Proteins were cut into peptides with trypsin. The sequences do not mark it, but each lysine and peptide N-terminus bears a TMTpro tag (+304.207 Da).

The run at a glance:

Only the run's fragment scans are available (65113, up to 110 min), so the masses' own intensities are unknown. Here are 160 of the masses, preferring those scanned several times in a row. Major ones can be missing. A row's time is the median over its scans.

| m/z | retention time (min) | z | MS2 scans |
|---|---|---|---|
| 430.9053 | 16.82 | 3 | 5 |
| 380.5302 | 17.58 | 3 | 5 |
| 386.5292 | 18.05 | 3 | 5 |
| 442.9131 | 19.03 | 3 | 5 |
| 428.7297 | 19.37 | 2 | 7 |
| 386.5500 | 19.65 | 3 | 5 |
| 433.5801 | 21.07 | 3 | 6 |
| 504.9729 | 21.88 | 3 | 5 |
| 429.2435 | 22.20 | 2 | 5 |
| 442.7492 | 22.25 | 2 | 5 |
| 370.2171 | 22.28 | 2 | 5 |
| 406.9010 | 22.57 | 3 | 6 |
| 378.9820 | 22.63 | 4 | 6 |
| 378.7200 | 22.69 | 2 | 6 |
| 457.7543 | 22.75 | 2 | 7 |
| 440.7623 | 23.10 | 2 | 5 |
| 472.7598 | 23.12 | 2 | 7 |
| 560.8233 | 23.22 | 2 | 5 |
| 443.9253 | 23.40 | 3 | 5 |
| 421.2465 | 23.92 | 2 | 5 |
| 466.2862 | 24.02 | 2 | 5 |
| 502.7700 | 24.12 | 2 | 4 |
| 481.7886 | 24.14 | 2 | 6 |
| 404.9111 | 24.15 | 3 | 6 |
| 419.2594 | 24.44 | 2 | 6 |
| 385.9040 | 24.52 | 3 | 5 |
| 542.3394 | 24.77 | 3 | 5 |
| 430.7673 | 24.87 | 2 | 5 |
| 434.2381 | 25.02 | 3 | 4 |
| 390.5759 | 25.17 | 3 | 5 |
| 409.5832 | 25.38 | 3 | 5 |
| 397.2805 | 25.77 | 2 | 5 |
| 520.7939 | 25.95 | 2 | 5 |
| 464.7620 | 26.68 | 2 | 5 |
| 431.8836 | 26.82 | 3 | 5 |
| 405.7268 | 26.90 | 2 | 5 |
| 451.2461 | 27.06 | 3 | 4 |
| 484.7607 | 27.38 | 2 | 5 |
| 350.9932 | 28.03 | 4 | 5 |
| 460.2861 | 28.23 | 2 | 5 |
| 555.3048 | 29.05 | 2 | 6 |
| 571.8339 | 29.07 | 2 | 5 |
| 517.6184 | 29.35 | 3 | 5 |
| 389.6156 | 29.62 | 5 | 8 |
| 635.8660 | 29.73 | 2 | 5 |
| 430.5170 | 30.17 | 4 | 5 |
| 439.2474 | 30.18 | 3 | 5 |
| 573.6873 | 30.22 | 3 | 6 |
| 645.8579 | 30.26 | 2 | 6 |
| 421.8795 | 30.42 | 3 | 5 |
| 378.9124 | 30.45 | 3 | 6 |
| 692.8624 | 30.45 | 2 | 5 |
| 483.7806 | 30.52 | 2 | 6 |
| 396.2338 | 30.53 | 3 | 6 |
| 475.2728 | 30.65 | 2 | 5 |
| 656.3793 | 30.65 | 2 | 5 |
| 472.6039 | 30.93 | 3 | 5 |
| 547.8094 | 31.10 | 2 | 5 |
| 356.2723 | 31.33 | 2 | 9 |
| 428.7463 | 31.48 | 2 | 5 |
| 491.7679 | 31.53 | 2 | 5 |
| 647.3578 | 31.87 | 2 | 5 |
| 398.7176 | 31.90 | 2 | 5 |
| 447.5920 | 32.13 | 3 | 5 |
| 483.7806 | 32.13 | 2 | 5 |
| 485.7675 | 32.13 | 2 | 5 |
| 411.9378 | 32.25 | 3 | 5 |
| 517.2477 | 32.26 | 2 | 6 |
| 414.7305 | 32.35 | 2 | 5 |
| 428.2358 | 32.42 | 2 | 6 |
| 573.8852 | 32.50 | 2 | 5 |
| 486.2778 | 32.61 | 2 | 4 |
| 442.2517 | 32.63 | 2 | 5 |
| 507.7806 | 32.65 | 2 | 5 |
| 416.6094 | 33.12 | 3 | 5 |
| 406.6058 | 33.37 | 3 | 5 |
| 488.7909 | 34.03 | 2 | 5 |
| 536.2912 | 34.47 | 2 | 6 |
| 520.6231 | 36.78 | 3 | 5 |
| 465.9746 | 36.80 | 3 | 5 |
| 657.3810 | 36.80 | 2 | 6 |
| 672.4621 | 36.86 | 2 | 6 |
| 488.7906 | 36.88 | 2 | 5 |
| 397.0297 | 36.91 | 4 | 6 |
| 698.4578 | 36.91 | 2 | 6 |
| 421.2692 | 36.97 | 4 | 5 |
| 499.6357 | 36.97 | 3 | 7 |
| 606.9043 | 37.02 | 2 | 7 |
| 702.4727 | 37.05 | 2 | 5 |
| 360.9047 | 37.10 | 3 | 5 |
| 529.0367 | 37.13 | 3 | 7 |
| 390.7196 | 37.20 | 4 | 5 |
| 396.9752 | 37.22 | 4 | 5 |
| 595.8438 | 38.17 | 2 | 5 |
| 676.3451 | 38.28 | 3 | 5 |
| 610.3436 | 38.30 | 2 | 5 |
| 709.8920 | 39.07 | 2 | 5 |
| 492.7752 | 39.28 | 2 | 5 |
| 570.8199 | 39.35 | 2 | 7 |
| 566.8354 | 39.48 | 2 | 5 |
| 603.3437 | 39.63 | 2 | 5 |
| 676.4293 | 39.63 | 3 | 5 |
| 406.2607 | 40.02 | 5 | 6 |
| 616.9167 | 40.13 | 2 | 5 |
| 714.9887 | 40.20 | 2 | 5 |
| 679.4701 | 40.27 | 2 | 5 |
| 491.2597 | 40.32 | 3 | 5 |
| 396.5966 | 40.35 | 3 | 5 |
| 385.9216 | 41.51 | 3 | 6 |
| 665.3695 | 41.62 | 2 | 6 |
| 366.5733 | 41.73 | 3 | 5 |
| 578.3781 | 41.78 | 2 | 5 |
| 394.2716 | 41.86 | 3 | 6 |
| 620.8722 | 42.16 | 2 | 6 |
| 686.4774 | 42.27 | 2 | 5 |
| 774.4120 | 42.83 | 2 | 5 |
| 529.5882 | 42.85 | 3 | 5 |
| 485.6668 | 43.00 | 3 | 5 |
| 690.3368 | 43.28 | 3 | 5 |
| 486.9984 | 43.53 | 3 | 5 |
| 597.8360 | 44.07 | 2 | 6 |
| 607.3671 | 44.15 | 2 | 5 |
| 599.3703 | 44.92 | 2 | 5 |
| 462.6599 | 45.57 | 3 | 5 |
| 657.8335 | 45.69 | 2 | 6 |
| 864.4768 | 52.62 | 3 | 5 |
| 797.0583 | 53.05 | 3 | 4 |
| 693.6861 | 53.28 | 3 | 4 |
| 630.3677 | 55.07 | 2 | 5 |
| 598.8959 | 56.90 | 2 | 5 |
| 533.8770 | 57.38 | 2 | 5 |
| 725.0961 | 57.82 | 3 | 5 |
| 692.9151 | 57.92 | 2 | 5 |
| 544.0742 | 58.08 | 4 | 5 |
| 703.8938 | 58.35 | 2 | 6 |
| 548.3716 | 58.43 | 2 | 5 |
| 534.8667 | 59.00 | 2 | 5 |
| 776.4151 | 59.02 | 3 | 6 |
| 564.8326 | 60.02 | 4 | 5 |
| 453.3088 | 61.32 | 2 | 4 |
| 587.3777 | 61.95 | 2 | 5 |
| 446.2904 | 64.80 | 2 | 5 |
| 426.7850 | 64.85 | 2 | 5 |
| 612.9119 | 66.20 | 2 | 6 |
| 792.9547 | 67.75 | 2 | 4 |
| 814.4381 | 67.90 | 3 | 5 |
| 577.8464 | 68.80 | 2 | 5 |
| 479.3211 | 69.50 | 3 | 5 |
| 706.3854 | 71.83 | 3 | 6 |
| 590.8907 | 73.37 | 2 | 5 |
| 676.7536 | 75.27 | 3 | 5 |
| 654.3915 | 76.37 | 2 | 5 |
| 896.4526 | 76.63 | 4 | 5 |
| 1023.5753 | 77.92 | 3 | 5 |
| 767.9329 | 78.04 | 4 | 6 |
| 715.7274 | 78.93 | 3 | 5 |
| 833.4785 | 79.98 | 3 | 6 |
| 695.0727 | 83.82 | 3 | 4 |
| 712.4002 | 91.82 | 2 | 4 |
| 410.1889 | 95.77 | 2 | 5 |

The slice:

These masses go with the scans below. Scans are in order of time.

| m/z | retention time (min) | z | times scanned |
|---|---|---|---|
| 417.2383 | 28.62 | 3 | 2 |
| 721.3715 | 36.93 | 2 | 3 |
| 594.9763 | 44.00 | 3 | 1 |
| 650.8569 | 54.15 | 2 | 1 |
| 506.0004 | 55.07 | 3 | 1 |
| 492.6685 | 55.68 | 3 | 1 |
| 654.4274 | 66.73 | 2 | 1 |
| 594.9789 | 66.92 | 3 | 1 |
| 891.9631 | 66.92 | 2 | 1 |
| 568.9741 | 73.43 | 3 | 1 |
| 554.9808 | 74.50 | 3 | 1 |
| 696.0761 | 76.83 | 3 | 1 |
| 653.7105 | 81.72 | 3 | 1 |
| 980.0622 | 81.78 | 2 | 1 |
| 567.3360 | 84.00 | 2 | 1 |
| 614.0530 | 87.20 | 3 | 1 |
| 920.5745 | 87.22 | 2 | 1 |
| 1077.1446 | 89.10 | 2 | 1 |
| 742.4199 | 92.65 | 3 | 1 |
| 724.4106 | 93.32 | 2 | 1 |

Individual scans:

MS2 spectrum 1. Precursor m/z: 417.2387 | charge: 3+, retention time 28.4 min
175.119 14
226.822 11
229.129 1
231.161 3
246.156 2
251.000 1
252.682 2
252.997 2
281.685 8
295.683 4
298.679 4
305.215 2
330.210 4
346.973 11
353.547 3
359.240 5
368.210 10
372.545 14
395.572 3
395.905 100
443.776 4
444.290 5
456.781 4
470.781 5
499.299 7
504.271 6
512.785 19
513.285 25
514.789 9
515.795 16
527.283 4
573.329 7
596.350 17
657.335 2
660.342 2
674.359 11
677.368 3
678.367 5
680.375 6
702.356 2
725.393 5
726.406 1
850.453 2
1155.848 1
Top hit: REPGM[Oxidation]LAR - high, 90%
Ions assigned: 175.119 y1 | 246.156 y2 | 359.240 y3 | 231.161 b1++ | 295.683 b2++ | 229.129 y2-NH3 | 499.299 y5-CH4SO | 596.350 y6-CH4SO | 725.393 y7-CH4SO | 573.329 b2-NH3 | 395.905 parent-CH4SO+++ | 305.215 tag ion

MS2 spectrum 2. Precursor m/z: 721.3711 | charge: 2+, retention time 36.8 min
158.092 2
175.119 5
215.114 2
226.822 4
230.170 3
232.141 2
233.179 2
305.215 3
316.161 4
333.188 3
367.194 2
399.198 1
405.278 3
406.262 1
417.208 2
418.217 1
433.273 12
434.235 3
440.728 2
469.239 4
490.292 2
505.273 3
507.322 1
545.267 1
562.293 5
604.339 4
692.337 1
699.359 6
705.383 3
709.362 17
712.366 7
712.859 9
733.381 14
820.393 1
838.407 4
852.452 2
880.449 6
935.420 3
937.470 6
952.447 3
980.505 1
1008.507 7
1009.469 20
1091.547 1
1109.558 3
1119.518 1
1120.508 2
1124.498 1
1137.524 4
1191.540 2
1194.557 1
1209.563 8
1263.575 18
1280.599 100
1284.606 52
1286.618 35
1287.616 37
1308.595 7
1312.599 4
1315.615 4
Top hit: QGNEFGATTGR - very high, 99%
Ions assigned: 175.119 y1 | 232.141 y2 | 333.188 y3 | 434.235 y4 | 505.273 y5 | 562.293 y6 | 709.362 y7 | 838.407 y8 | 952.447 y9 | 1009.469 y10 | 433.273 b1 | 490.292 b2 | 604.339 b3 | 733.381 b4 | 880.449 b5 | 937.470 b6 | 1008.507 b7 | 1109.558 b8 | 158.092 y1-NH3 | 215.114 y2-NH3 | 316.161 y3-NH3 | 417.208 y4-NH3 | 545.267 y6-NH3 | 692.337 y7-NH3 | 820.393 y8-H2O | 935.420 y9-NH3 | 1091.547 b8-H2O | 405.278 a1 | 705.383 a4 | 852.452 a5 | 712.366 parent-H2O++ | 712.859 parent-NH3++ | 305.215 tag ion

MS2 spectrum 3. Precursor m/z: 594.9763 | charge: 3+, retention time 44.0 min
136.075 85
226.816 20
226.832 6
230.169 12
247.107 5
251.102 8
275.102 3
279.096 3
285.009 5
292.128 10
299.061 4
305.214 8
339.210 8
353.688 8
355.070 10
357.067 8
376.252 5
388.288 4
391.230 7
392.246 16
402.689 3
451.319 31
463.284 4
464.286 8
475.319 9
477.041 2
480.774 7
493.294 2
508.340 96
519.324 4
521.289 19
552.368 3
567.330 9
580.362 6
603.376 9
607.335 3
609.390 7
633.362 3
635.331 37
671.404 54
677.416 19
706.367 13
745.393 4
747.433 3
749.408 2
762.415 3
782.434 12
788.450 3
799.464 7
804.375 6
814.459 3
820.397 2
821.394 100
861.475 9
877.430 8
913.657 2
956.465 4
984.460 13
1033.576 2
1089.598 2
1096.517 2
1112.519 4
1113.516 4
Top hit: SENADYQYGK - very high, 99%
Ions assigned: 451.319 y1 | 508.340 y2 | 671.404 y3 | 799.464 y4 | 392.246 b1 | 521.289 b2 | 635.331 b3 | 706.367 b4 | 821.394 b5 | 984.460 b6 | 1112.519 b7 | 782.434 y4-NH3 | 804.375 b5-NH3 | 493.294 a2 | 607.335 a3 | 956.465 a6 | 251.102 internal-DY-CO | 279.096 internal-DY | 292.128 internal-YQ | 136.075 Imm-Y | 305.214 tag ion | 1113.516 b7 isotope

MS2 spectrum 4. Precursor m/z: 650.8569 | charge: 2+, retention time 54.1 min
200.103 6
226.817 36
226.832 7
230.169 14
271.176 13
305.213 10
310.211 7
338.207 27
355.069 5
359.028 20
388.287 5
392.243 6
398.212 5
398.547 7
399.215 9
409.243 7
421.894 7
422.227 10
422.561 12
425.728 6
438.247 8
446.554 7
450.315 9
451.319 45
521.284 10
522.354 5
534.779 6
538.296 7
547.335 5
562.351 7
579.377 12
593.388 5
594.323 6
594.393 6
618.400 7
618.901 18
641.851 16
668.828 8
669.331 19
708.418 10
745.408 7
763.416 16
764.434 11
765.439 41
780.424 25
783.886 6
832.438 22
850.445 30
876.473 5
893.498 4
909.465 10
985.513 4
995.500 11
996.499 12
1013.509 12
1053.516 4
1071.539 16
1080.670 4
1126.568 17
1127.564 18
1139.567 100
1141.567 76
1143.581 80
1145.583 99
Top hit: SEEISYLR - very high, 99%
Ions assigned: 538.296 y4 | 780.424 y6 | 909.465 y7 | 392.243 b1 | 521.284 b2 | 763.416 b4 | 850.445 b5 | 1013.509 b6 | 271.176 y2-NH3 | 745.408 b4-H2O | 832.438 b5-H2O | 995.500 b6-H2O | 985.513 a6 | 641.851 parent-H2O++ | 305.213 tag ion | 996.499 b6-H2O isotope

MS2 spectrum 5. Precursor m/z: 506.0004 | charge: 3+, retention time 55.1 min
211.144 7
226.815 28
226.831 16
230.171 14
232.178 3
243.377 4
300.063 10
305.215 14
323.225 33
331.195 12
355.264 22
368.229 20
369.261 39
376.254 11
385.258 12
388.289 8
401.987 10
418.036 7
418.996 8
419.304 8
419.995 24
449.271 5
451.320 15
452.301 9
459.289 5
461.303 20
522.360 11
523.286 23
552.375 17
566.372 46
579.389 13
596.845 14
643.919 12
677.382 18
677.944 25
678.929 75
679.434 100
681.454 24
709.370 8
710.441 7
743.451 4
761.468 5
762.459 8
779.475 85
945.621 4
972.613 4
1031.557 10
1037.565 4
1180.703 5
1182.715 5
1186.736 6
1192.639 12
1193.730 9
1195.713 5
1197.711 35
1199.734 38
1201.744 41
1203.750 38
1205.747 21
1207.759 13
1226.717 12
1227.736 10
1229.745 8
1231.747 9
Top hit: no confident match

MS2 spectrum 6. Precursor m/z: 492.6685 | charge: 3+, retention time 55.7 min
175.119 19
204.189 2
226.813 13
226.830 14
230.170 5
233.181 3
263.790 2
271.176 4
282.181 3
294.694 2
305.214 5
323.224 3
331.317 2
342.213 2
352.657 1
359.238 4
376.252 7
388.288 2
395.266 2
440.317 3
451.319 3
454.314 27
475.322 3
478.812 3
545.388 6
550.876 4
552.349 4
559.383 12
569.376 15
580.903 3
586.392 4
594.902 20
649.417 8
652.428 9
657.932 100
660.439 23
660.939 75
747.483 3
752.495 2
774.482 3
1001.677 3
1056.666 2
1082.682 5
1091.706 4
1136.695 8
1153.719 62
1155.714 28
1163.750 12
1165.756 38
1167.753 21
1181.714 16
Top hit: AVKPIALR - very high, 99%
Ions assigned: 175.119 y1 | 359.238 y3 | 569.376 y5 | 1001.677 y6 | 550.876 y7++ | 376.252 b1 | 475.322 b2 | 454.314 b3++ | 559.383 b5++ | 594.902 b6++ | 271.176 y2-NH3 | 342.213 y3-NH3 | 552.349 y5-NH3 | 586.392 b6-NH3++ | 282.181 internal-PIA | 395.266 internal-PIAL | 305.214 tag ion

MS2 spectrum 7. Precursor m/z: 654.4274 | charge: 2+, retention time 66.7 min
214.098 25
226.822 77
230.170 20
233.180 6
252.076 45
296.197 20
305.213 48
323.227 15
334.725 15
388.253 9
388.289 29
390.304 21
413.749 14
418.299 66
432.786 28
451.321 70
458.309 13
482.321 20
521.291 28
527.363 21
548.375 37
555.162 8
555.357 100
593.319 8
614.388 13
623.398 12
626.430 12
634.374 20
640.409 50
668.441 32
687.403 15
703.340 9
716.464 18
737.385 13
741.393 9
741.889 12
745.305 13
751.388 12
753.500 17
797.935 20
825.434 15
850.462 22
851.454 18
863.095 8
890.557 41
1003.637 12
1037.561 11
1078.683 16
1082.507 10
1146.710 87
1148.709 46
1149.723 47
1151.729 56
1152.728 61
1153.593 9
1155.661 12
Top hit: LHIPVVVAR - high, 95%
Ions assigned: 640.409 y6 | 753.500 y7 | 890.557 y8 | 418.299 b1 | 555.357 b2 | 668.441 b3 | 432.786 b5++ | 482.321 b6++ | 390.304 a1 | 527.363 a2 | 296.197 internal-PVV | 305.213 tag ion

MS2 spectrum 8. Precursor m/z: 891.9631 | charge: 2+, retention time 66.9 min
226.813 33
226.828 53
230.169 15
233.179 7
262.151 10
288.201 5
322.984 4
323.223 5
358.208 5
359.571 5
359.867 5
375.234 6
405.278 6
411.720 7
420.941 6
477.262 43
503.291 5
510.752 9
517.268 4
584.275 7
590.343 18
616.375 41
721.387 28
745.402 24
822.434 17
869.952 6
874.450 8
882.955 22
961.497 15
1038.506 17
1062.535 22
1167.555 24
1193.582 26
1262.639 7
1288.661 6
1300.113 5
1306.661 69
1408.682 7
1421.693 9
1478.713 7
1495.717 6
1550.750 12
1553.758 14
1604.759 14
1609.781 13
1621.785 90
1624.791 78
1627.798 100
Top hit: GDLMTSEELGASIR - very high, 99%
Ions assigned: 288.201 y2 | 375.234 y3 | 503.291 y5 | 616.375 y6 | 874.450 y8 | 961.497 y9 | 1062.535 y10 | 1193.582 y11 | 1306.661 y12 | 1421.693 y13 | 477.262 b2 | 590.343 b3 | 721.387 b4 | 822.434 b5 | 1038.506 b7 | 1167.555 b8 | 1408.682 b11 | 1495.717 b12 | 358.208 y3-NH3 | 1288.661 y12-H2O | 1262.639 b9-H2O | 882.955 parent-H2O++

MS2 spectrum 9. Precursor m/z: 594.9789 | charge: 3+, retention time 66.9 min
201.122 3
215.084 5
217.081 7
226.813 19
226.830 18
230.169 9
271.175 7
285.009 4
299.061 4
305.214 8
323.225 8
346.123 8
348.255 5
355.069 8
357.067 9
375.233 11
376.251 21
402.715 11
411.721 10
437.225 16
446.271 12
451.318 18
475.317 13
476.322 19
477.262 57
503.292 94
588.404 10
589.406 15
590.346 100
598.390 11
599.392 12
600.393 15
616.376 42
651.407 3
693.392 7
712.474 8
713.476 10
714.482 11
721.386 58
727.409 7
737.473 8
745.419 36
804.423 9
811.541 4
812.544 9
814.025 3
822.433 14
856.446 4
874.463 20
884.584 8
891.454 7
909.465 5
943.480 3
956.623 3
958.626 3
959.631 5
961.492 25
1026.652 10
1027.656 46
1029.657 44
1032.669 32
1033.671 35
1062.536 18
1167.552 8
Same neutral mass as scan 8, at another charge and at about the same time. Recurring here: that scan's b5, b8, y3, y5, y6, y8, y9 and y10.
Top hit: GDLMTSEELGASIR - very high, 99%
Ions assigned: 375.233 y3 | 446.271 y4 | 503.292 y5 | 616.376 y6 | 745.419 y7 | 874.463 y8 | 961.492 y9 | 1062.536 y10 | 477.262 b2 | 590.346 b3 | 721.386 b4 | 822.433 b5 | 909.465 b6 | 1167.552 b8 | 271.175 y2-NH3 | 727.409 y7-H2O | 856.446 y8-H2O | 943.480 y9-H2O | 804.423 b5-H2O | 891.454 b6-H2O | 693.392 a4 | 201.122 internal-SI | 217.081 internal-SE | 346.123 internal-SEE | 305.214 tag ion

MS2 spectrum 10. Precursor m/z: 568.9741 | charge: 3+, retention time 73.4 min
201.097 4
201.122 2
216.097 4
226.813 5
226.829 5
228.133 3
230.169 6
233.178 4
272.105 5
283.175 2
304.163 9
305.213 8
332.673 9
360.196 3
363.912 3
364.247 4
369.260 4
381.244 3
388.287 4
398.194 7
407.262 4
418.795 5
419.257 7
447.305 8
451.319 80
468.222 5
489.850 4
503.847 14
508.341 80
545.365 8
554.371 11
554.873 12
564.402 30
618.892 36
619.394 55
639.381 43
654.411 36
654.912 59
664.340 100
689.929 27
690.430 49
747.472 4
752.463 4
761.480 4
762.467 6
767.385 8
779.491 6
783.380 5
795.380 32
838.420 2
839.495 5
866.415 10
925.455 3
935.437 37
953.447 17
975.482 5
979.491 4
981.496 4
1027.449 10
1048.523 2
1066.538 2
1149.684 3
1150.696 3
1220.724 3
Top hit: NMGGMASLMGK - very high, 99%
Ions assigned: 451.319 y1 | 508.341 y2 | 639.381 y3 | 752.463 y4 | 839.495 y5 | 419.257 b1 | 664.340 b4 | 795.380 b5 | 866.415 b6 | 953.447 b7 | 1066.538 b8 | 935.437 b7-H2O | 1048.523 b8-H2O | 767.385 a5 | 838.420 a6 | 925.455 a7 | 201.122 internal-SL | 305.213 tag ion

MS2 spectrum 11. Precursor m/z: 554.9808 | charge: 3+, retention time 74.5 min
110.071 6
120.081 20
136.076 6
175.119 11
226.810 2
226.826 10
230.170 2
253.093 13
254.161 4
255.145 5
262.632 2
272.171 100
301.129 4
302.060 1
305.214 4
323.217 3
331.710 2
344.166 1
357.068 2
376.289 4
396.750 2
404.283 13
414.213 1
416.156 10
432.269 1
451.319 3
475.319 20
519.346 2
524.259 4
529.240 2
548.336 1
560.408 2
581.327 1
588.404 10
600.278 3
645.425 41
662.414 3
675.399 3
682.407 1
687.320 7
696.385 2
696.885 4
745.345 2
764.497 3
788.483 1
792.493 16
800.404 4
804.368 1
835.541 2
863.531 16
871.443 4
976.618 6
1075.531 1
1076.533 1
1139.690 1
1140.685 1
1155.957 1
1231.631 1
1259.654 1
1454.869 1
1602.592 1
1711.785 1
Top hit: VALGFALYHDPR - very high, 99%
Ions assigned: 175.119 y1 | 272.171 y2 | 524.259 y4 | 262.632 y4++ | 687.320 y5 | 344.166 y5++ | 800.404 y6 | 871.443 y7 | 1075.531 y9 | 1259.654 y11 | 404.283 b1 | 475.319 b2 | 588.404 b3 | 645.425 b4 | 792.493 b5 | 863.531 b6 | 976.618 b7 | 696.385 b10++ | 254.161 y2-H2O | 255.145 y2-NH3 | 376.289 a1 | 560.408 a3 | 764.497 a5 | 835.541 a6 | 253.093 internal-HD | 301.129 internal-YH | 414.213 internal-LYH | 416.156 internal-YHD | 529.240 internal-LYHD | 110.071 Imm-H | 120.081 Imm-F | 136.076 Imm-Y | 305.214 tag ion | 1076.533 y9 isotope

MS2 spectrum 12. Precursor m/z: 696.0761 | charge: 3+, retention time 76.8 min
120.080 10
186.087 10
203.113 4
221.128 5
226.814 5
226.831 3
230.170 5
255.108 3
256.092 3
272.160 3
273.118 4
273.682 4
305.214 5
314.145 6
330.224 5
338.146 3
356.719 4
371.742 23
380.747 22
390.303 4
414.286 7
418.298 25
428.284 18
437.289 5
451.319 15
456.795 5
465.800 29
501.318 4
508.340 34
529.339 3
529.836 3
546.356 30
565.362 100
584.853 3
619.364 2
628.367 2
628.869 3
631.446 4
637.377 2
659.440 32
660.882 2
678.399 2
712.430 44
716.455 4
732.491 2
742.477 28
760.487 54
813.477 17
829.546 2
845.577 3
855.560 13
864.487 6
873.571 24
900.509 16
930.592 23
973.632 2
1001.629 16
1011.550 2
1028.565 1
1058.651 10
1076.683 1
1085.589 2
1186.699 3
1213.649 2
Top hit: IQLTIGAGQSTFGGK - very high, 99%
Ions assigned: 451.319 y1 | 508.340 y2 | 565.362 y3 | 712.430 y4 | 356.719 y4++ | 813.477 y5 | 900.509 y6 | 1028.565 y7 | 1085.589 y8 | 1213.649 y10 | 418.298 b1 | 546.356 b2 | 659.440 b3 | 760.487 b4 | 873.571 b5 | 930.592 b6 | 1001.629 b7 | 1058.651 b8 | 1186.699 b9 | 1011.550 y7-NH3 | 742.477 b4-H2O | 855.560 b5-H2O | 390.303 a1 | 631.446 a3 | 732.491 a4 | 845.577 a5 | 973.632 a7 | 186.087 internal-GQ | 255.108 internal-GQS-H2O | 272.160 internal-TIG | 273.118 internal-GQS | 314.145 internal-GAGQ | 120.080 Imm-F | 305.214 tag ion

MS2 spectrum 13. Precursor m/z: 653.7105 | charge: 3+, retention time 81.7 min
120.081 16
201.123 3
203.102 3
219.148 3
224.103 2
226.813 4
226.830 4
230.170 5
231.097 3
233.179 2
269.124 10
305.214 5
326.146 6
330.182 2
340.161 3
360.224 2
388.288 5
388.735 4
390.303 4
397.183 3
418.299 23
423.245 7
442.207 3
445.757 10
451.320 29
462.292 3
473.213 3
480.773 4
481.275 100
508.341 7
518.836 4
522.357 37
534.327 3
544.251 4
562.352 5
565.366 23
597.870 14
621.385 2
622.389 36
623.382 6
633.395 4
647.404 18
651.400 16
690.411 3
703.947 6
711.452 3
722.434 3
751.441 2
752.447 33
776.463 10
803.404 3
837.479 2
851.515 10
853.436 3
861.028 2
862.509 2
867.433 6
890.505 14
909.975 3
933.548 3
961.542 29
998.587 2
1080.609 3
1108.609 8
Top hit: IFGPGNAFVTEAK - very high, 99%
Ions assigned: 451.320 y1 | 522.357 y2 | 651.400 y3 | 752.447 y4 | 851.515 y5 | 998.587 y6 | 418.299 b1 | 565.366 b2 | 622.389 b3 | 776.463 b5 | 890.505 b6 | 961.542 b7 | 1108.609 b8 | 633.395 y3-H2O | 390.303 a1 | 862.509 a6 | 933.548 a7 | 1080.609 a8 | 201.123 internal-VT | 203.102 internal-TE-CO | 231.097 internal-TE | 269.124 internal-PGN | 326.146 internal-GPGN | 340.161 internal-PGNA | 120.081 Imm-F | 305.214 tag ion

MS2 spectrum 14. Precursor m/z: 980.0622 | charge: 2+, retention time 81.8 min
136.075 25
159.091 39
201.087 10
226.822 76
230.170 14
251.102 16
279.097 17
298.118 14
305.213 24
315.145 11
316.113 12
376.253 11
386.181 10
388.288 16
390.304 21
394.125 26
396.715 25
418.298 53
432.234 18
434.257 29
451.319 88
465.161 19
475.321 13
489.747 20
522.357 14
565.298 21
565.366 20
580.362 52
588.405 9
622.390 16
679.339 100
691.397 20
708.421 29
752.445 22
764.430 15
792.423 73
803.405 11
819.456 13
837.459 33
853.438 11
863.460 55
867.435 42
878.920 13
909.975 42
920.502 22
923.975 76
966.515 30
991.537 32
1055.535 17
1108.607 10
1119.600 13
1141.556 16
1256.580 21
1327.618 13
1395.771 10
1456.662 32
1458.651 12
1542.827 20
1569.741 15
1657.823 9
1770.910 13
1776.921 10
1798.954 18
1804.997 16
The same neutral mass as scan 13, at another charge and at about the same time. Shared peaks include that scan's b1, b2, b3, b8, y1, y2 and y4.
Top hit: IFGPGNAFVTEAK - very high, 99%
Ions assigned: 451.319 y1 | 522.357 y2 | 752.445 y4 | 418.298 b1 | 565.366 b2 | 622.390 b3 | 1108.607 b8 | 390.304 a1 | 305.213 tag ion
Apparently also in the isolation window: EMNIADYDAELWQAM[Oxidation]EQEK, charge 3, m/z 980.14; its peaks: 565.298 b2 | 580.362 y2 | 679.339 b3 | 708.421 y3 | 792.423 b4 | 837.459 y4 | 863.460 b5 | 1055.535 y6 | 1141.556 b7 | 1256.580 b8 | 1327.618 b9 | 1456.662 b10 | 1569.741 b11

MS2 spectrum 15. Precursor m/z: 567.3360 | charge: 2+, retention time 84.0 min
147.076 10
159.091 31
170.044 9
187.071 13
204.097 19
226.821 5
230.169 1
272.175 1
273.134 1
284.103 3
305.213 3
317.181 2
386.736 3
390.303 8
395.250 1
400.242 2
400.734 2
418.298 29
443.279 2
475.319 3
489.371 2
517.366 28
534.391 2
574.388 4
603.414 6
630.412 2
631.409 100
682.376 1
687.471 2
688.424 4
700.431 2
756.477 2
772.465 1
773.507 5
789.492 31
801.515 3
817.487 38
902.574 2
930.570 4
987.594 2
Top hit: LVNWIGQ - very high, 99%
Ions assigned: 147.076 y1 | 204.097 y2 | 317.181 y3 | 418.298 b1 | 517.366 b2 | 631.409 b3 | 817.487 b4 | 930.570 b5 | 987.594 b6 | 187.071 y2-NH3 | 390.303 a1 | 489.371 a2 | 603.414 a3 | 789.492 a4 | 902.574 a5 | 159.091 Imm-W | 305.213 tag ion

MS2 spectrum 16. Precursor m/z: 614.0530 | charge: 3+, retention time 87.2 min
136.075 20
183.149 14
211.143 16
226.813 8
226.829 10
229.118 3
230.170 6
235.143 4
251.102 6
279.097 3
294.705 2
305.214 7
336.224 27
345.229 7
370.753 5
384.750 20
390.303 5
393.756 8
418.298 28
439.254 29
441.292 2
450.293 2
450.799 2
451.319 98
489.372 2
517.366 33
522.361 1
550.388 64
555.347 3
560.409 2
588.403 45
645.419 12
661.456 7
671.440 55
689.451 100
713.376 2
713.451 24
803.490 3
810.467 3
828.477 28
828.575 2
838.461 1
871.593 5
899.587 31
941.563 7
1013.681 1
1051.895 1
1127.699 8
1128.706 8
Top hit: LVATPLIDYVK - very high, 99%
Ions assigned: 451.319 y1 | 550.388 y2 | 713.451 y3 | 828.477 y4 | 941.563 y5 | 418.298 b1 | 517.366 b2 | 588.403 b3 | 689.451 b4 | 899.587 b6 | 1127.699 b8 | 810.467 y4-H2O | 671.440 b4-H2O | 390.303 a1 | 489.372 a2 | 560.409 a3 | 661.456 a4 | 871.593 a6 | 183.149 internal-PL-CO | 211.143 internal-PL | 229.118 internal-ID | 251.102 internal-DY-CO | 279.097 internal-DY | 439.254 internal-PLID | 136.075 Imm-Y | 305.214 tag ion | 1128.706 b8 isotope

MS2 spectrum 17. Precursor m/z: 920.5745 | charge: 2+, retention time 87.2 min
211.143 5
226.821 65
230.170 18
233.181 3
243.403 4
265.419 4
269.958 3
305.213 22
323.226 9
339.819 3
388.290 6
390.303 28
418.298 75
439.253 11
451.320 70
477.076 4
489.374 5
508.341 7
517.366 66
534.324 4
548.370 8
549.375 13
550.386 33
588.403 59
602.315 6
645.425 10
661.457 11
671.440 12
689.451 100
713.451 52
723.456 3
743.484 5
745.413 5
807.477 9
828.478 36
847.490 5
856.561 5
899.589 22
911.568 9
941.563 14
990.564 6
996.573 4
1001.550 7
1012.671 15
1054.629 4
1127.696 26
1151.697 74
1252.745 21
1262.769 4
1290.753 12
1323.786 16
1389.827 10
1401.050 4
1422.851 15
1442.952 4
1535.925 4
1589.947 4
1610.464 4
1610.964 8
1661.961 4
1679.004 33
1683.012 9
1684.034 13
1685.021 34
Same neutral mass as scan 16, in a different charge state and at about the same time. Shared peaks include that scan's b4, b6, b8, y1, y2, y3, y4 and y5.
Top hit: LVATPLIDYVK - very high, 99%
Ions assigned: 451.320 y1 | 550.386 y2 | 713.451 y3 | 828.478 y4 | 941.563 y5 | 1151.697 y7 | 1252.745 y8 | 1323.786 y9 | 1422.851 y10 | 418.298 b1 | 517.366 b2 | 588.403 b3 | 689.451 b4 | 899.589 b6 | 1012.671 b7 | 1127.696 b8 | 1290.753 b9 | 1389.827 b10 | 671.440 b4-H2O | 390.303 a1 | 489.374 a2 | 661.457 a4 | 1262.769 a9 | 911.568 parent-H2O++ | 211.143 internal-PL | 439.253 internal-PLID | 602.315 internal-PLIDY | 305.213 tag ion

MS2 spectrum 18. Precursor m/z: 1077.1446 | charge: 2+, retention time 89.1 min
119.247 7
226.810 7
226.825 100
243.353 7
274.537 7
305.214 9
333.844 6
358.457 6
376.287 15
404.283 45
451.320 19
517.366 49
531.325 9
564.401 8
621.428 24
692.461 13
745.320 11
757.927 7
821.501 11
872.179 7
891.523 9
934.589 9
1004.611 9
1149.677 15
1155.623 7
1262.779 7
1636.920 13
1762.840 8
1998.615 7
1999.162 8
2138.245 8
Top hit: VLPNYLNTLEAGLK - very high, 99%
Ions assigned: 451.320 y1 | 564.401 y2 | 621.428 y3 | 692.461 y4 | 821.501 y5 | 934.589 y6 | 1149.677 y8 | 1262.779 y9 | 1636.920 y12 | 404.283 b1 | 517.366 b2 | 891.523 b5 | 1004.611 b6 | 376.287 a1 | 305.214 tag ion

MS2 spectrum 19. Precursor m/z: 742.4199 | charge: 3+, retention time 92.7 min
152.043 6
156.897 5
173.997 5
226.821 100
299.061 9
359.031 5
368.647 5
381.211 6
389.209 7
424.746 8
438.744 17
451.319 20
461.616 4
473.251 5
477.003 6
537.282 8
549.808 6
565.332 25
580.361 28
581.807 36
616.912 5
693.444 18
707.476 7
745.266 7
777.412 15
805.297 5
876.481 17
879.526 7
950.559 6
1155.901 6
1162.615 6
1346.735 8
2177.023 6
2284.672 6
Top hit: M[Oxidation]IPDVSQALAWLEK - very high, 99%
Ions assigned: 451.319 y1 | 580.361 y2 | 693.444 y3 | 879.526 y4 | 950.559 y5 | 565.332 b2 | 777.412 b4 | 876.481 b5 | 1162.615 b8 | 1346.735 b10

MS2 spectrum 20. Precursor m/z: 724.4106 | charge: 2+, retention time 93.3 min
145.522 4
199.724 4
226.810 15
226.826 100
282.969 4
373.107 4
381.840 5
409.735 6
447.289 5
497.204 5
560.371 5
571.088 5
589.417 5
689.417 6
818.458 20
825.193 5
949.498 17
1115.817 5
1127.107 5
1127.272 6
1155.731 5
Top hit: not identified

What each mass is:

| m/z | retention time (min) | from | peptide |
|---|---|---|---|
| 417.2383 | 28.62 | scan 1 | REPGM[Oxidation]LAR |
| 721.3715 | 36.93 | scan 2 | QGNEFGATTGR |
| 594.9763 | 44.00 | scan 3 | SENADYQYGK |
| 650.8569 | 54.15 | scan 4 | SEEISYLR |
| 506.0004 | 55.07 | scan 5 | no label |
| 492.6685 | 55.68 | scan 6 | AVKPIALR |
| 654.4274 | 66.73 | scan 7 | LHIPVVVAR |
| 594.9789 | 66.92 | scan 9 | GDLMTSEELGASIR |
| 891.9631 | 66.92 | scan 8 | GDLMTSEELGASIR |
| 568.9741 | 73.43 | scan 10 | NMGGMASLMGK |
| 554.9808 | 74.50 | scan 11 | VALGFALYHDPR |
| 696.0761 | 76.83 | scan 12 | IQLTIGAGQSTFGGK |
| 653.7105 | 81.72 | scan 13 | IFGPGNAFVTEAK |
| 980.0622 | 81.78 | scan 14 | IFGPGNAFVTEAK |
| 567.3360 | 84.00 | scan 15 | LVNWIGQ |
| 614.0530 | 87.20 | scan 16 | LVATPLIDYVK |
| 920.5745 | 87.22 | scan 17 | LVATPLIDYVK |
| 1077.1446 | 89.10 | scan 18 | VLPNYLNTLEAGLK |
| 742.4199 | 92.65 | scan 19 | M[Oxidation]IPDVSQALAWLEK |
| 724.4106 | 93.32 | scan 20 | no label |